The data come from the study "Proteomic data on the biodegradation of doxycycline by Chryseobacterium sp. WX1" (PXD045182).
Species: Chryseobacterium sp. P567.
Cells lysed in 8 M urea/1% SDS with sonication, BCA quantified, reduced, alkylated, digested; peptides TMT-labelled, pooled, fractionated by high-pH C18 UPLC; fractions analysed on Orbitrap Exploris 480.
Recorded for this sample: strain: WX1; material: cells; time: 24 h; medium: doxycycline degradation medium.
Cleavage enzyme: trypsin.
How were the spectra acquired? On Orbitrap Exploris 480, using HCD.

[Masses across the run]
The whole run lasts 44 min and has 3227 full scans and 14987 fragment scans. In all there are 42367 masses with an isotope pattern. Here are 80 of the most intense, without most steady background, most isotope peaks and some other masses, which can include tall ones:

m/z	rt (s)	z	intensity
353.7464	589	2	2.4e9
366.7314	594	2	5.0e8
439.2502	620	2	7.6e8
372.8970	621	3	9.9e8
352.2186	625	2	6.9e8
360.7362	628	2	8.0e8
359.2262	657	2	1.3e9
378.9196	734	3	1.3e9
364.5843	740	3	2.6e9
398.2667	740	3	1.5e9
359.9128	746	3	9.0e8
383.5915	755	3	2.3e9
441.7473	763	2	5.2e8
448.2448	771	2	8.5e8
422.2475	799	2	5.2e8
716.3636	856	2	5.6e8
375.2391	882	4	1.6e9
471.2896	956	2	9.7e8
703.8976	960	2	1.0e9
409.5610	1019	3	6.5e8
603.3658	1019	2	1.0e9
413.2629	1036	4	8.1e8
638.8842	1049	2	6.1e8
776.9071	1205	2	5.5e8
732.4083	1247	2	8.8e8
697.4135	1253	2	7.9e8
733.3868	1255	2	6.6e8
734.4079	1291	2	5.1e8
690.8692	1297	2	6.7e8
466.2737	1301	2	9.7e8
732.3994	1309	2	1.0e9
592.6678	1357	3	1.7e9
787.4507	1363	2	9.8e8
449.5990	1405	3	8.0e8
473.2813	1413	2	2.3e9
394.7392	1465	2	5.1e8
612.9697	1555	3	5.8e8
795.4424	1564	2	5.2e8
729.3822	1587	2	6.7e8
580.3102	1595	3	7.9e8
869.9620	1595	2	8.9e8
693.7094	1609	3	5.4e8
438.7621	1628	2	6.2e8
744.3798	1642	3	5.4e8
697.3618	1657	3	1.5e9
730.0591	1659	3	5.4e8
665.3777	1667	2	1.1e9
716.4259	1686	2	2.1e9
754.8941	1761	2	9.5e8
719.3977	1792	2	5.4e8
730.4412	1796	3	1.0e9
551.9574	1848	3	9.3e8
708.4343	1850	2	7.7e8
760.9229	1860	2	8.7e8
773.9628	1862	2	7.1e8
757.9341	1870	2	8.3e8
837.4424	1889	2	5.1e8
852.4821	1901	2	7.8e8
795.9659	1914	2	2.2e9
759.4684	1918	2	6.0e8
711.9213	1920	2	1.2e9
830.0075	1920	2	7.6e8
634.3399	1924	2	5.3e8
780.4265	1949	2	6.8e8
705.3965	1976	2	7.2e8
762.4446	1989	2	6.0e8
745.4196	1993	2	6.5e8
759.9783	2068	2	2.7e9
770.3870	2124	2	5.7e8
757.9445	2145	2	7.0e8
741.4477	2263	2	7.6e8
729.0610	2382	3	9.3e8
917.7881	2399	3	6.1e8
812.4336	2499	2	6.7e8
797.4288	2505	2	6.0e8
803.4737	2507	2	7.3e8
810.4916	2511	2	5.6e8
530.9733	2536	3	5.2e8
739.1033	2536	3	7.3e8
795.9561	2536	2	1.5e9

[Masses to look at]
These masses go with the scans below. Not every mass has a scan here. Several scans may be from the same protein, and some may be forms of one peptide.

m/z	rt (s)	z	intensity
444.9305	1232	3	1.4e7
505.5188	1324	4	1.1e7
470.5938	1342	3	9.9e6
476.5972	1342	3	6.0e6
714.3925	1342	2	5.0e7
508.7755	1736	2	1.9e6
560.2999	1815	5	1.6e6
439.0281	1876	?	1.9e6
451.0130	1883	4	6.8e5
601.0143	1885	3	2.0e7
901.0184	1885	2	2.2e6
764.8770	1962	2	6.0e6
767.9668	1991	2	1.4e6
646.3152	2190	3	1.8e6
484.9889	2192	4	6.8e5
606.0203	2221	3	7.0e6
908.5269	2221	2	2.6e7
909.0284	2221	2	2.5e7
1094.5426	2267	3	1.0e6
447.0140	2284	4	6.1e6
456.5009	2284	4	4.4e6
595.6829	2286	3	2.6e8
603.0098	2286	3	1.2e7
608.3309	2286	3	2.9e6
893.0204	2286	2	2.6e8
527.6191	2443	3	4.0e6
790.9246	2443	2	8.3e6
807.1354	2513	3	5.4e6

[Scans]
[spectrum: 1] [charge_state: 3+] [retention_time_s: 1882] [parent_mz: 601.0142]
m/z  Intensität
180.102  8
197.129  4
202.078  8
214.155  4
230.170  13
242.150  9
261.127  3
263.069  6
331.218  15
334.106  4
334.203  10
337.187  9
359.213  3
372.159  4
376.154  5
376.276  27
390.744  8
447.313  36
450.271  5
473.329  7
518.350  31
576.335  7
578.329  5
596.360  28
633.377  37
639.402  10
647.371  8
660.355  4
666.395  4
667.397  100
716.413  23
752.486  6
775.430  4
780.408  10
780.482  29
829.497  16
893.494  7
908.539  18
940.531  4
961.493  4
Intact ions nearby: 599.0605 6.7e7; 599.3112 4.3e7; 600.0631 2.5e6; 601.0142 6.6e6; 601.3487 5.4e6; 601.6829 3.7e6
Putative peptide: [TMT6plex]-TPPAAIQLM[Oxidation]DAAK[TMT6plex]
Probability: 99%
Other possibilities: n/a
Interpreted peaks:
667.397 b5
633.377 y4
447.313 y2
518.350 y3
780.482 b6
596.360 b4
376.276 y1
716.413 y5-CH4SO
908.539 b7
829.497 y6-CH4SO
331.218 b1
230.170 tag ion
639.402 a5
780.408 y5
337.187 int. PPAA
242.150 int. IQ
893.494 y6
263.069 int. M[Oxidation]D
752.486 a6
450.271 int. PPAAI
376.154 int. LM[Oxidation]D
578.329 int. PPAAIQ
214.155 int. IQ-CO
334.106 int. M[Oxidation]DA
261.127 int. LM[Oxidation]

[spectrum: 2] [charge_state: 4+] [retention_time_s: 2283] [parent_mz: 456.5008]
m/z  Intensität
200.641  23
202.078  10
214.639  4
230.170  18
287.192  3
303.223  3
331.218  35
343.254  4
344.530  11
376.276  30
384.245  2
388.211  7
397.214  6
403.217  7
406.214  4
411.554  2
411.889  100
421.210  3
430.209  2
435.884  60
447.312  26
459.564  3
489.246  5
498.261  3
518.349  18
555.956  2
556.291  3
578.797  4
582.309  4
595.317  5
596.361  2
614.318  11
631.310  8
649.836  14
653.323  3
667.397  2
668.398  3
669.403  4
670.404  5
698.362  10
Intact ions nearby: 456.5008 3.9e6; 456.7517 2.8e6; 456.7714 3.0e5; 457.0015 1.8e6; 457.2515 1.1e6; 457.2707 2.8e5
Against scan 1, the neutral mass is about 21.95 Da heavier. Shared peaks include that scan's b1, b4, b5, y1, y2 and y3.
Putative peptide: [TMT6plex]-TPPAAIQLMDAAK[TMT6plex] and a calcium ion in place of two protons (+37.947 Da), position not fixed by the fragments
Probability: 90%
Other possibilities: n/a
Interpreted peaks:
331.218 b1
376.276 y1
447.312 y2
230.170 tag ion
518.349 y3
649.836 y10^2
614.318 y9^2
698.362 y11^2
578.797 y8^2
303.223 a1
596.361 b4
667.397 b5

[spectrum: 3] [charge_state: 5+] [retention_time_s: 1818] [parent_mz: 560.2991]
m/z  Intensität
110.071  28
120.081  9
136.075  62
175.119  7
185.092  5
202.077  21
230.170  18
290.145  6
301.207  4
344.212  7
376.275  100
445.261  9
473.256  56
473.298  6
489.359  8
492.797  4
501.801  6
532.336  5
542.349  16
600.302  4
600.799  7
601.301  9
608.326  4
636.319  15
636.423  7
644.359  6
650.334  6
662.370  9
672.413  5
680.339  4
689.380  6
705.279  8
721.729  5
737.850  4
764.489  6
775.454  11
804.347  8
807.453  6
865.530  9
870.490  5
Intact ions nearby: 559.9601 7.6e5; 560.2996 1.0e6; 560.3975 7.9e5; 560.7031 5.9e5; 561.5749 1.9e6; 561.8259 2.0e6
Putative peptide: [TMT6plex]-NEYPSLGGHFEVVHHTQFLK[TMT6plex]
Probability: 90%
Other possibilities: n/a
Interpreted peaks:
376.275 y1
136.075 immonium Y
473.256 b2
110.071 immonium H
230.170 tag ion
636.319 b3
865.530 y5
445.261 a2
120.081 immonium F
489.359 y2
344.212 b1
636.423 y3
807.453 y11^2
764.489 y4
501.801 y6^2
185.092 int. PS
608.326 a3
492.797 y6-H2O^2

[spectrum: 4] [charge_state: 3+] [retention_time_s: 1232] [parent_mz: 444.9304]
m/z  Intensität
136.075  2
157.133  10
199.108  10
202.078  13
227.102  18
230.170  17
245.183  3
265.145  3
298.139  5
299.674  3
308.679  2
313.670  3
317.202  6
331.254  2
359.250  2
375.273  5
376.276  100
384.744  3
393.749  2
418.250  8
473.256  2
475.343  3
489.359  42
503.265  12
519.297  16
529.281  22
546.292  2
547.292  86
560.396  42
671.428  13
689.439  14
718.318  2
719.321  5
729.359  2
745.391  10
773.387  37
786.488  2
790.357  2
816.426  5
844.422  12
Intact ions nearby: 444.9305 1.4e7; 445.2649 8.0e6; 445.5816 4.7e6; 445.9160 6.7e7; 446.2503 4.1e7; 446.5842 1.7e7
Putative peptide: [TMT6plex]-SETPEAIK[TMT6plex]
Probability: 99%
Other possibilities: n/a
Interpreted peaks:
376.276 y1
547.292 b3
560.396 y3
489.359 y2
773.387 b5
529.281 b3-H2O
227.102 int. PE
230.170 tag ion
519.297 a3
689.439 y4
671.428 y4-H2O
844.422 b6
199.108 int. TP
745.391 a5
418.250 a2
317.202 b1
298.139 int. PEA
816.426 a6
384.744 y5-H2O^2
245.183 y2^2
393.749 y5^2
359.250 y1-NH3
786.488 y5

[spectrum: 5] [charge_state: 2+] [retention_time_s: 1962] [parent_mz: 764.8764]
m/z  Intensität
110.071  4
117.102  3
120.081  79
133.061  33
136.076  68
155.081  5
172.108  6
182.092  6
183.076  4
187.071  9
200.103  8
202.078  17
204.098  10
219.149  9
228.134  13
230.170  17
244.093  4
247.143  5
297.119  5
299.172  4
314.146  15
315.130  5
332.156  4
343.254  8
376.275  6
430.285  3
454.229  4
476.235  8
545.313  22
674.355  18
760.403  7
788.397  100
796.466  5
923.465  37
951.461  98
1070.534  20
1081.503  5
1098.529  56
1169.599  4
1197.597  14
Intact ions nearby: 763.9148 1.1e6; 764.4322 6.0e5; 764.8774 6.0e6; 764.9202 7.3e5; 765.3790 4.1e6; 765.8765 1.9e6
Putative peptide: [TMT6plex]-LSDENYFVQAN
Probability: 99%
Other possibilities: n/a
Interpreted peaks:
788.397 b5
951.461 b6
120.081 immonium F
136.076 immonium Y
1098.529 b7
923.465 a6
133.061 y1
545.313 b3
1070.534 a7
674.355 b4
230.170 tag ion
314.146 y3-H2O
1197.597 b8
228.134 int. VQ
204.098 y2
187.071 y2-NH3
219.149 int. FV-CO
200.103 int. QA
343.254 b1
760.403 a5
172.108 int. QA-CO
315.130 y3-NH3
1081.503 b7-NH3
247.143 int. FV
332.156 y3
244.093 int. EN
1169.599 a8
299.172 int. VQA
430.285 b2

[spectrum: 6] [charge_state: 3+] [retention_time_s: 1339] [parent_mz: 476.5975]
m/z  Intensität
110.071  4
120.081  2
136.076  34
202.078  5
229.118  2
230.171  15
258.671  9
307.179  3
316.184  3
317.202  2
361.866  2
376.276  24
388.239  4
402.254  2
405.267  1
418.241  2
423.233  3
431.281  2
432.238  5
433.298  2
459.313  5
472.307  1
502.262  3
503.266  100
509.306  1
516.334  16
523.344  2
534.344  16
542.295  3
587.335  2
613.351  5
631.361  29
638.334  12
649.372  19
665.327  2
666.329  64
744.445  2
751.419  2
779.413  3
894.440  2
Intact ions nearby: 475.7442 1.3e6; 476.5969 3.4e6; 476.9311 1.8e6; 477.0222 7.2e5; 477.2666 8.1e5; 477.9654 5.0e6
Putative peptide: [TMT6plex]-SADYIDGTK[TMT6plex]
Probability: 95%
Other possibilities: n/a
Interpreted peaks:
503.266 b3
666.329 b4
136.076 immonium Y
631.361 y4-H2O
376.276 y1
649.372 y4
516.334 y3-H2O
534.344 y3
230.171 tag ion
638.334 a4
258.671 y3-H2O^2
459.313 y2-H2O
388.239 b2
316.184 y4-H2O^2
779.413 b5
317.202 b1
894.440 b6
229.118 int. ID
744.445 y5-H2O
751.419 a5

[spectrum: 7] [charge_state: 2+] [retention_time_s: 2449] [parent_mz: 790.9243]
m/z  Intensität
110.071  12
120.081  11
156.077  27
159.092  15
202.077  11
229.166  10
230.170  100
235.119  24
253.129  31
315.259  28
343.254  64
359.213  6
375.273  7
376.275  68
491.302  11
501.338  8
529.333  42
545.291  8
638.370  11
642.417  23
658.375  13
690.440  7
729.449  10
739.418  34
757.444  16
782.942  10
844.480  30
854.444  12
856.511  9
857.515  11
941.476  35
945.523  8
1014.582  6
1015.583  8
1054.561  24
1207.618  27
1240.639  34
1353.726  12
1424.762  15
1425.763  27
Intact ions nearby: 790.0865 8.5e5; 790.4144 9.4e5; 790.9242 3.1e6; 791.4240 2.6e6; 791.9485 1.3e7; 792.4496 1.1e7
Putative peptide: [TMT6plex]-EWIVVTGWQPH
Probability: 99%
Other possibilities: n/a
Interpreted peaks:
230.170 tag ion
253.129 y2
1425.763 b10
156.077 y1
235.119 y2-H2O
757.444 b4
159.092 immonium W
658.375 b3
110.071 immonium H
729.449 a4
856.511 b5
545.291 b2
1014.582 b7
359.213 b1

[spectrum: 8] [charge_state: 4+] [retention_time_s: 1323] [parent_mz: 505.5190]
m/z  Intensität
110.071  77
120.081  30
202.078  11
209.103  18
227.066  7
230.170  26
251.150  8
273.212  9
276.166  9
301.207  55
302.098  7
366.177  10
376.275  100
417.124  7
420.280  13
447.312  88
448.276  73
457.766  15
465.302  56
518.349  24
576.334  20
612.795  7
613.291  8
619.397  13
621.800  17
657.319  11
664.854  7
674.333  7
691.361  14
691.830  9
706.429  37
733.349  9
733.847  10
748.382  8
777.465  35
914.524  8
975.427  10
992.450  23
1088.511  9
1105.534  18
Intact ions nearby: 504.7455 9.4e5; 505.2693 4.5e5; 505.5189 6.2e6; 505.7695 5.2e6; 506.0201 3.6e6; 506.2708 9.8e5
Putative peptide: [TMT6plex]-AFQDGEDIHASTAAK[TMT6plex]
Probability: 99%
Other possibilities: n/a
Interpreted peaks:
376.275 y1
447.312 y2
110.071 immonium H
448.276 b2
301.207 b1
706.429 y5
777.465 y6
120.081 immonium F
230.170 tag ion
518.349 y3
992.450 b7
576.334 b3
209.103 int. HA
1105.534 b8
621.800 b9^2
457.766 y7^2
691.361 b4
619.397 y4
420.280 a2
657.319 b10^2
366.177 int. DIH
975.427 b7-NH3
273.212 a1
691.830 b11-H2O^2
1088.511 b8-NH3
748.382 b5
251.150 int. IH
613.291 b9-NH3^2
914.524 y7
302.098 int. DGE
417.124 int. DGED
674.333 b4-NH3
612.795 b9-H2O^2
664.854 y11^2

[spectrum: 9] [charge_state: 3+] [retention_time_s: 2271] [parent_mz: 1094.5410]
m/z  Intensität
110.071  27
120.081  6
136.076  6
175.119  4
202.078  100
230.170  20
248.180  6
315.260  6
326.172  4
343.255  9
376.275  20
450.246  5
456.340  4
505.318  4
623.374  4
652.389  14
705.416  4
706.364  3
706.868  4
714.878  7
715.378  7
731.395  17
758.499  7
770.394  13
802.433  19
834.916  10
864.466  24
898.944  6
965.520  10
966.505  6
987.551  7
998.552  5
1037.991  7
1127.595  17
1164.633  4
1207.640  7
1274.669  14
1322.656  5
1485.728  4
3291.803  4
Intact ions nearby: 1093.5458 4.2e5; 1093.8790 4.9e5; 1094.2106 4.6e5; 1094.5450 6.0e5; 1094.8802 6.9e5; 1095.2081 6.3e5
Putative peptide: [TMT6plex]-IIC[Carbamidomethyl]DAPVEFHQEQYDLETPDFEK[TMT6plex]
Probability: 99%
Other possibilities: n/a
Interpreted peaks:
110.071 immonium H
864.466 y5
376.275 y1
230.170 tag ion
802.433 b5
731.395 b4
1127.595 b8
1274.669 b9
652.389 y3
770.394 b11^2
965.520 y6
834.916 b12^2
343.255 b1
1037.991 b15^2
1207.640 y8
120.081 immonium F
136.076 immonium Y
898.944 b13^2
315.260 a1
998.552 b7
1322.656 y9
456.340 b2
326.172 int. PVE
1485.728 y10
505.318 y2
706.868 b10^2+i
706.364 b10^2

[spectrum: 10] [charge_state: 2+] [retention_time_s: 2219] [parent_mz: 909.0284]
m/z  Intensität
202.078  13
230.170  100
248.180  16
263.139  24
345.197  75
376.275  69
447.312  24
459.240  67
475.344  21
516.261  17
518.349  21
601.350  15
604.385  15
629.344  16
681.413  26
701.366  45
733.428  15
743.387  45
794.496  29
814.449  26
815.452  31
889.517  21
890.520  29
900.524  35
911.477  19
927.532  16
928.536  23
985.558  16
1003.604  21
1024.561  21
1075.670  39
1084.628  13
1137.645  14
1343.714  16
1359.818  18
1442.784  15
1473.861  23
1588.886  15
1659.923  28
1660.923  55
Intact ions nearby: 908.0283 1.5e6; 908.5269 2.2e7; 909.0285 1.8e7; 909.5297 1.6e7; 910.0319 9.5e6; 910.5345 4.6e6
Putative peptide: [TMT6plex]-GGDIEILGVEEVK[TMT6plex] isolated at M+1
Probability: 99%
Other possibilities: n/a
Interpreted peaks:
230.170 tag ion
376.275 y1
459.240 b3
701.366 b5
815.452 b6+i
890.520 y6+i
814.449 b6
928.536 b7+i
475.344 y2
889.517 y6
927.532 b7
604.385 y3
733.428 y4

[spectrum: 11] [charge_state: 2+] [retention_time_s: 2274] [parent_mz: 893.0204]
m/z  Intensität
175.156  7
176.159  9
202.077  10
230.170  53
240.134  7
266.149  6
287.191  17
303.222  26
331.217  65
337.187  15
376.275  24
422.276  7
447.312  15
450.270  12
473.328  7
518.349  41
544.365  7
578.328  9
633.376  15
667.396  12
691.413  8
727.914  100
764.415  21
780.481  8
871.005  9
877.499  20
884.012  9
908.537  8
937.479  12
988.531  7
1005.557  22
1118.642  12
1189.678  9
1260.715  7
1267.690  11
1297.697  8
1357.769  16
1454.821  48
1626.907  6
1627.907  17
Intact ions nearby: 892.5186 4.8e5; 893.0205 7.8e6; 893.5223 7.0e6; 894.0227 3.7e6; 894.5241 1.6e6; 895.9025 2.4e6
Compared with scan 1, the neutral mass is about 15.99 Da lighter. The peaks in common include scan 1's b1, b5, b6, b7, y1, y2, y3 and y4. Moved by the same mass: that scan's y5 to 764.415, y6 to 877.499.
Putative peptide: [TMT6plex]-TPPAAIQLMDAAK[TMT6plex]
Probability: 99%
Other possibilities: n/a
Interpreted peaks:
727.914 y12^2
331.217 b1
230.170 tag ion
1454.821 y12
518.349 y3
303.222 a1
376.275 y1
1005.557 y7
764.415 y5
877.499 y6
1357.769 y11
447.312 y2
633.376 y4
337.187 int. PPAA
450.270 int. PPAAI
667.396 b5
1118.642 y8
1267.690 b10
1189.678 y9
884.012 p-H2O^2
578.328 int. PPAAIQ
780.481 b6
908.537 b7
1260.715 y10
240.134 int. PAA
988.531 y7-NH3
266.149 int. PPA

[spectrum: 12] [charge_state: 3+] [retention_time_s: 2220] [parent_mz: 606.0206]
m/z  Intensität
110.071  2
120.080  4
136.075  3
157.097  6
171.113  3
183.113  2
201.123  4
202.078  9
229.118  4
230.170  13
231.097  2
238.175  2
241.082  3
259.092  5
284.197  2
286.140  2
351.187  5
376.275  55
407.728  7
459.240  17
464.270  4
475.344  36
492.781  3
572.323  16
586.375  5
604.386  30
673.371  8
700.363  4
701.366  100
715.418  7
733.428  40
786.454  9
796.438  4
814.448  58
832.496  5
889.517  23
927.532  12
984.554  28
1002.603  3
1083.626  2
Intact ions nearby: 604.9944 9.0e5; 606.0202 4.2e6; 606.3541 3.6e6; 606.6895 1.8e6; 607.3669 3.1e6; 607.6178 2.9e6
Putative peptide: [TMT6plex]-GGDIEILGVEEVK[TMT6plex]
Probability: 99%
Other possibilities: n/a
Interpreted peaks:
701.366 b5
814.448 b6
376.275 y1
733.428 y4
475.344 y2
604.386 y3
984.554 b8
889.517 y6
459.240 b3
572.323 b4
230.170 tag ion
927.532 b7
786.454 a6
673.371 a5
715.418 y4-H2O
157.097 int. GV
259.092 int. EE
832.496 y5
586.375 y3-H2O
796.438 b6-H2O
229.118 int. DI
201.123 int. DI-CO
241.082 int. EE-H2O
1002.603 y7
171.113 int. LG
286.140 int. GDI
284.197 int. ILG
238.175 y2^2
1083.626 b9
231.097 int. EE-CO

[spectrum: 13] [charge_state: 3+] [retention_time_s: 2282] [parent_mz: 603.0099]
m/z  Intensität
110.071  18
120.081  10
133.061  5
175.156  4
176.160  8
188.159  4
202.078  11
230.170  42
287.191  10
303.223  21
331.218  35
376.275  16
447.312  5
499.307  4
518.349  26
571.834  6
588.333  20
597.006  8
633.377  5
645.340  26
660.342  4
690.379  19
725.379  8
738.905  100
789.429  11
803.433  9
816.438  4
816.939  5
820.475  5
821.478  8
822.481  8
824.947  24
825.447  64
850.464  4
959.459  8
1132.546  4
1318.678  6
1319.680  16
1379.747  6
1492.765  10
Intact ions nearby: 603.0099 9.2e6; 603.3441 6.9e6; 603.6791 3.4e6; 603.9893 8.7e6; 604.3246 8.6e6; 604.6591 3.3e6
Putative peptide: [TMT6plex]-TPPAAIQLMDAAK[TMT6plex], carrying a sodium ion in place of a proton (+21.982 Da) at an undetermined site
Probability: 40%
Other possibilities: n/a
Interpreted peaks:
738.905 y12^2
230.170 tag ion
331.218 b1
518.349 y3
303.223 a1
690.379 y11^2
376.275 y1
597.006 p-H2O^3
1379.747 y11
447.312 y2

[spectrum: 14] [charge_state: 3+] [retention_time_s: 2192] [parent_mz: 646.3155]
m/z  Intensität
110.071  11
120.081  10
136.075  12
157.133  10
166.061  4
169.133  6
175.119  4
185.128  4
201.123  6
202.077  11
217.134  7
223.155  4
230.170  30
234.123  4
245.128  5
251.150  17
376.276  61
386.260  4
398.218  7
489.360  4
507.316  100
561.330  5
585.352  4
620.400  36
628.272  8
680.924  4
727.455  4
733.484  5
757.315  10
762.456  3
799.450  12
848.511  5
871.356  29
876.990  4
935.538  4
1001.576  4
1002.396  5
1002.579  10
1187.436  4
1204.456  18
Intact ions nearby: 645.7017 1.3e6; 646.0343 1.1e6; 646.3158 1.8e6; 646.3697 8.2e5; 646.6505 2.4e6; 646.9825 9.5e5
Putative peptide: LHFDDENMSDLLMK[TMT6plex]
Probability: 99%
Other possibilities: n/a
Interpreted peaks:
507.316 y2
376.276 y1
620.400 y3
230.170 tag ion
871.356 b7
1204.456 b10
251.150 b2
110.071 immonium H
120.081 immonium F
757.315 b6
628.272 b5
398.218 b3
733.484 y4
1002.396 b8
848.511 y5
935.538 y6
1187.436 b10-NH3
223.155 a2

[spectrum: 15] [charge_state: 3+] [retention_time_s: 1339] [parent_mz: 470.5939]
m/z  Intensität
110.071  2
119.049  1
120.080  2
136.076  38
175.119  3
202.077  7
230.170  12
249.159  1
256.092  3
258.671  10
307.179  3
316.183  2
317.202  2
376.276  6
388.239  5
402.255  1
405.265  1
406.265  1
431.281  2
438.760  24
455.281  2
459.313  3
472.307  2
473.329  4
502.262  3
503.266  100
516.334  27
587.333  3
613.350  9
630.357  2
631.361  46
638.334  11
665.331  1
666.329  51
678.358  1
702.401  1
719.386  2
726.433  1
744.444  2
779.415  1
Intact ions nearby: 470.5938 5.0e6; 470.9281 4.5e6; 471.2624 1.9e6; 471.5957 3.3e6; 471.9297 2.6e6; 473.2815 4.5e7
Against scan 6, this peptide measures about 18.01 Da lighter. The peaks in common include scan 6's b1, b2, b3, b4, b5 and y1. Shifted by that mass: scan 6's y3 to 516.334, y4 to 631.361.
Putative peptide: [TMT6plex]-SADYIDGT[Dehydrated]K[TMT6plex]
Probability: 90%
Other possibilities: n/a
Interpreted peaks:
503.266 b3
666.329 b4
631.361 y4
136.076 immonium Y
516.334 y3
230.170 tag ion
638.334 a4
258.671 y3^2
613.350 y4-H2O
376.276 y1
388.239 b2
459.313 y2
307.179 y4-H2O^2
256.092 int. DGT[Dehydrated]
317.202 b1
744.444 y5
316.183 y4^2
726.433 y5-H2O
779.415 b5

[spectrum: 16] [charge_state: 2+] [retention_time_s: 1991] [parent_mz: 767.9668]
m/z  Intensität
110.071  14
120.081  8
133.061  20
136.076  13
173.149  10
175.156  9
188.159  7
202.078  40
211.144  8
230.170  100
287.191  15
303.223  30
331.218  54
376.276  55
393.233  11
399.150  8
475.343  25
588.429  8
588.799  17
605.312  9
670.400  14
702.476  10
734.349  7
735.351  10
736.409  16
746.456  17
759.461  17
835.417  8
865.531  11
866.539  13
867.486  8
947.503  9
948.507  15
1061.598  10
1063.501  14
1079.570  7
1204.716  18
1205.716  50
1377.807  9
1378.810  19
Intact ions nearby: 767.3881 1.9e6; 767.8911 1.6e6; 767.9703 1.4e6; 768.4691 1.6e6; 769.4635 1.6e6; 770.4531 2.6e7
Putative peptide: [TMT6plex]-TPIEYNIVK[TMT6plex]
Probability: 50%
Other possibilities: [TMT6plex]-TPLEYNIVK[TMT6plex] (confidence 50%)
Interpreted peaks (first sequence):
230.170 tag ion
376.276 y1
331.218 b1
303.223 a1
475.343 y2
1204.716 y8
759.461 p-NH3^2
670.400 b4
136.076 immonium Y
865.531 y5
702.476 y4
947.503 b6
588.429 y3

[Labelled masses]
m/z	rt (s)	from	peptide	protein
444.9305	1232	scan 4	[TMT6plex]-SETPEAIK[TMT6plex]	polA
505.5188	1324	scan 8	[TMT6plex]-AFQDGEDIHASTAAK[TMT6plex]	polA
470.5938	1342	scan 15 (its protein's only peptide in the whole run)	[TMT6plex]-SADYIDGT[Dehydrated]K[TMT6plex]	Endonuclease (A0A411DRA8) (rests on one peptide)
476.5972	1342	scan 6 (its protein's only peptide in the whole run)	[TMT6plex]-SADYIDGTK[TMT6plex]	Endonuclease (A0A411DRA8) (rests on one peptide)
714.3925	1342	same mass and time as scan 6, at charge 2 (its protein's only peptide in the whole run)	[TMT6plex]-SADYIDGTK[TMT6plex]	Endonuclease (A0A411DRA8) (rests on one peptide)
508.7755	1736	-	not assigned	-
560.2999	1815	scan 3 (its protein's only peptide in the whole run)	[TMT6plex]-NEYPSLGGHFEVVHHTQFLK[TMT6plex]	(Fe-S)-binding protein (A0A1Z3W5K4) (rests on one peptide)
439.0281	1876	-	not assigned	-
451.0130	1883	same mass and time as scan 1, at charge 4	[TMT6plex]-TPPAAIQLM[Oxidation]DAAK[TMT6plex]	rplK
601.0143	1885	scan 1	[TMT6plex]-TPPAAIQLM[Oxidation]DAAK[TMT6plex]	rplK
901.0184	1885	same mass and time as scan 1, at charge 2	[TMT6plex]-TPPAAIQLM[Oxidation]DAAK[TMT6plex]	rplK
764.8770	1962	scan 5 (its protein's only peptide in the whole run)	[TMT6plex]-LSDENYFVQAN	TonB-dependent receptor (A0A411DNN0) (rests on one peptide)
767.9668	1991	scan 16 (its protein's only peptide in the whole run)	[TMT6plex]-TPIEYNIVK[TMT6plex] (I or L uncertain)	Type IV secretion protein Rhs (A0AAD0YYQ7) (rests on one peptide)
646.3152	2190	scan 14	LHFDDENMSDLLMK[TMT6plex]	Glycine betaine ABC transporter substrate-binding protein (A0A411DQC5)
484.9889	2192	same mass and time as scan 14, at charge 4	LHFDDENMSDLLMK[TMT6plex]	Glycine betaine ABC transporter substrate-binding protein (A0A411DQC5)
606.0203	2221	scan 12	[TMT6plex]-GGDIEILGVEEVK[TMT6plex]	polA
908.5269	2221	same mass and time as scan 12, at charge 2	[TMT6plex]-GGDIEILGVEEVK[TMT6plex]	polA
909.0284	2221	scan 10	[TMT6plex]-GGDIEILGVEEVK[TMT6plex] isolated at M+1	polA
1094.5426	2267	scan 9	[TMT6plex]-IIC[Carbamidomethyl]DAPVEFHQEQYDLETPDFEK[TMT6plex]	polA
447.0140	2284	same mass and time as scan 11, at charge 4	[TMT6plex]-TPPAAIQLMDAAK[TMT6plex]	rplK
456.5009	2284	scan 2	[TMT6plex]-TPPAAIQLMDAAK[TMT6plex] plus a calcium ion in place of two protons (+37.947 Da), site not determined	rplK
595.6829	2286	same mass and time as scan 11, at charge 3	[TMT6plex]-TPPAAIQLMDAAK[TMT6plex]	rplK
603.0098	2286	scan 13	[TMT6plex]-TPPAAIQLMDAAK[TMT6plex] with a sodium ion in place of a proton (+21.982 Da); the site is not settled (only a guess)	rplK, if the peptide is right
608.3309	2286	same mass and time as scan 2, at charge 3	[TMT6plex]-TPPAAIQLMDAAK[TMT6plex], carrying a calcium ion in place of two protons (+37.947 Da) at an undetermined site	rplK
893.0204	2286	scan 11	[TMT6plex]-TPPAAIQLMDAAK[TMT6plex]	rplK
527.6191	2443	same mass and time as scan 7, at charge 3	[TMT6plex]-EWIVVTGWQPH	Glycine betaine ABC transporter substrate-binding protein (A0A411DQC5)
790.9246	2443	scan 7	[TMT6plex]-EWIVVTGWQPH	Glycine betaine ABC transporter substrate-binding protein (A0A411DQC5)
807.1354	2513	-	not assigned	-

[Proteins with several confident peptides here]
- Scans 4, 8, 9, 10 and 12: 4 peptides of DNA polymerase I (polA, A0A411DN72, Chryseobacterium indologenes). These scans cover residues 84-91, 160-172, 252-274 and 742-756 of its 944 residues.
- Scans 7 and 14: 2 peptides of Glycine betaine ABC transporter substrate-binding protein (EU348_15565, A0A411DQC5, Chryseobacterium indologenes). These scans cover residues 186-196 and 242-255 of its 284 residues.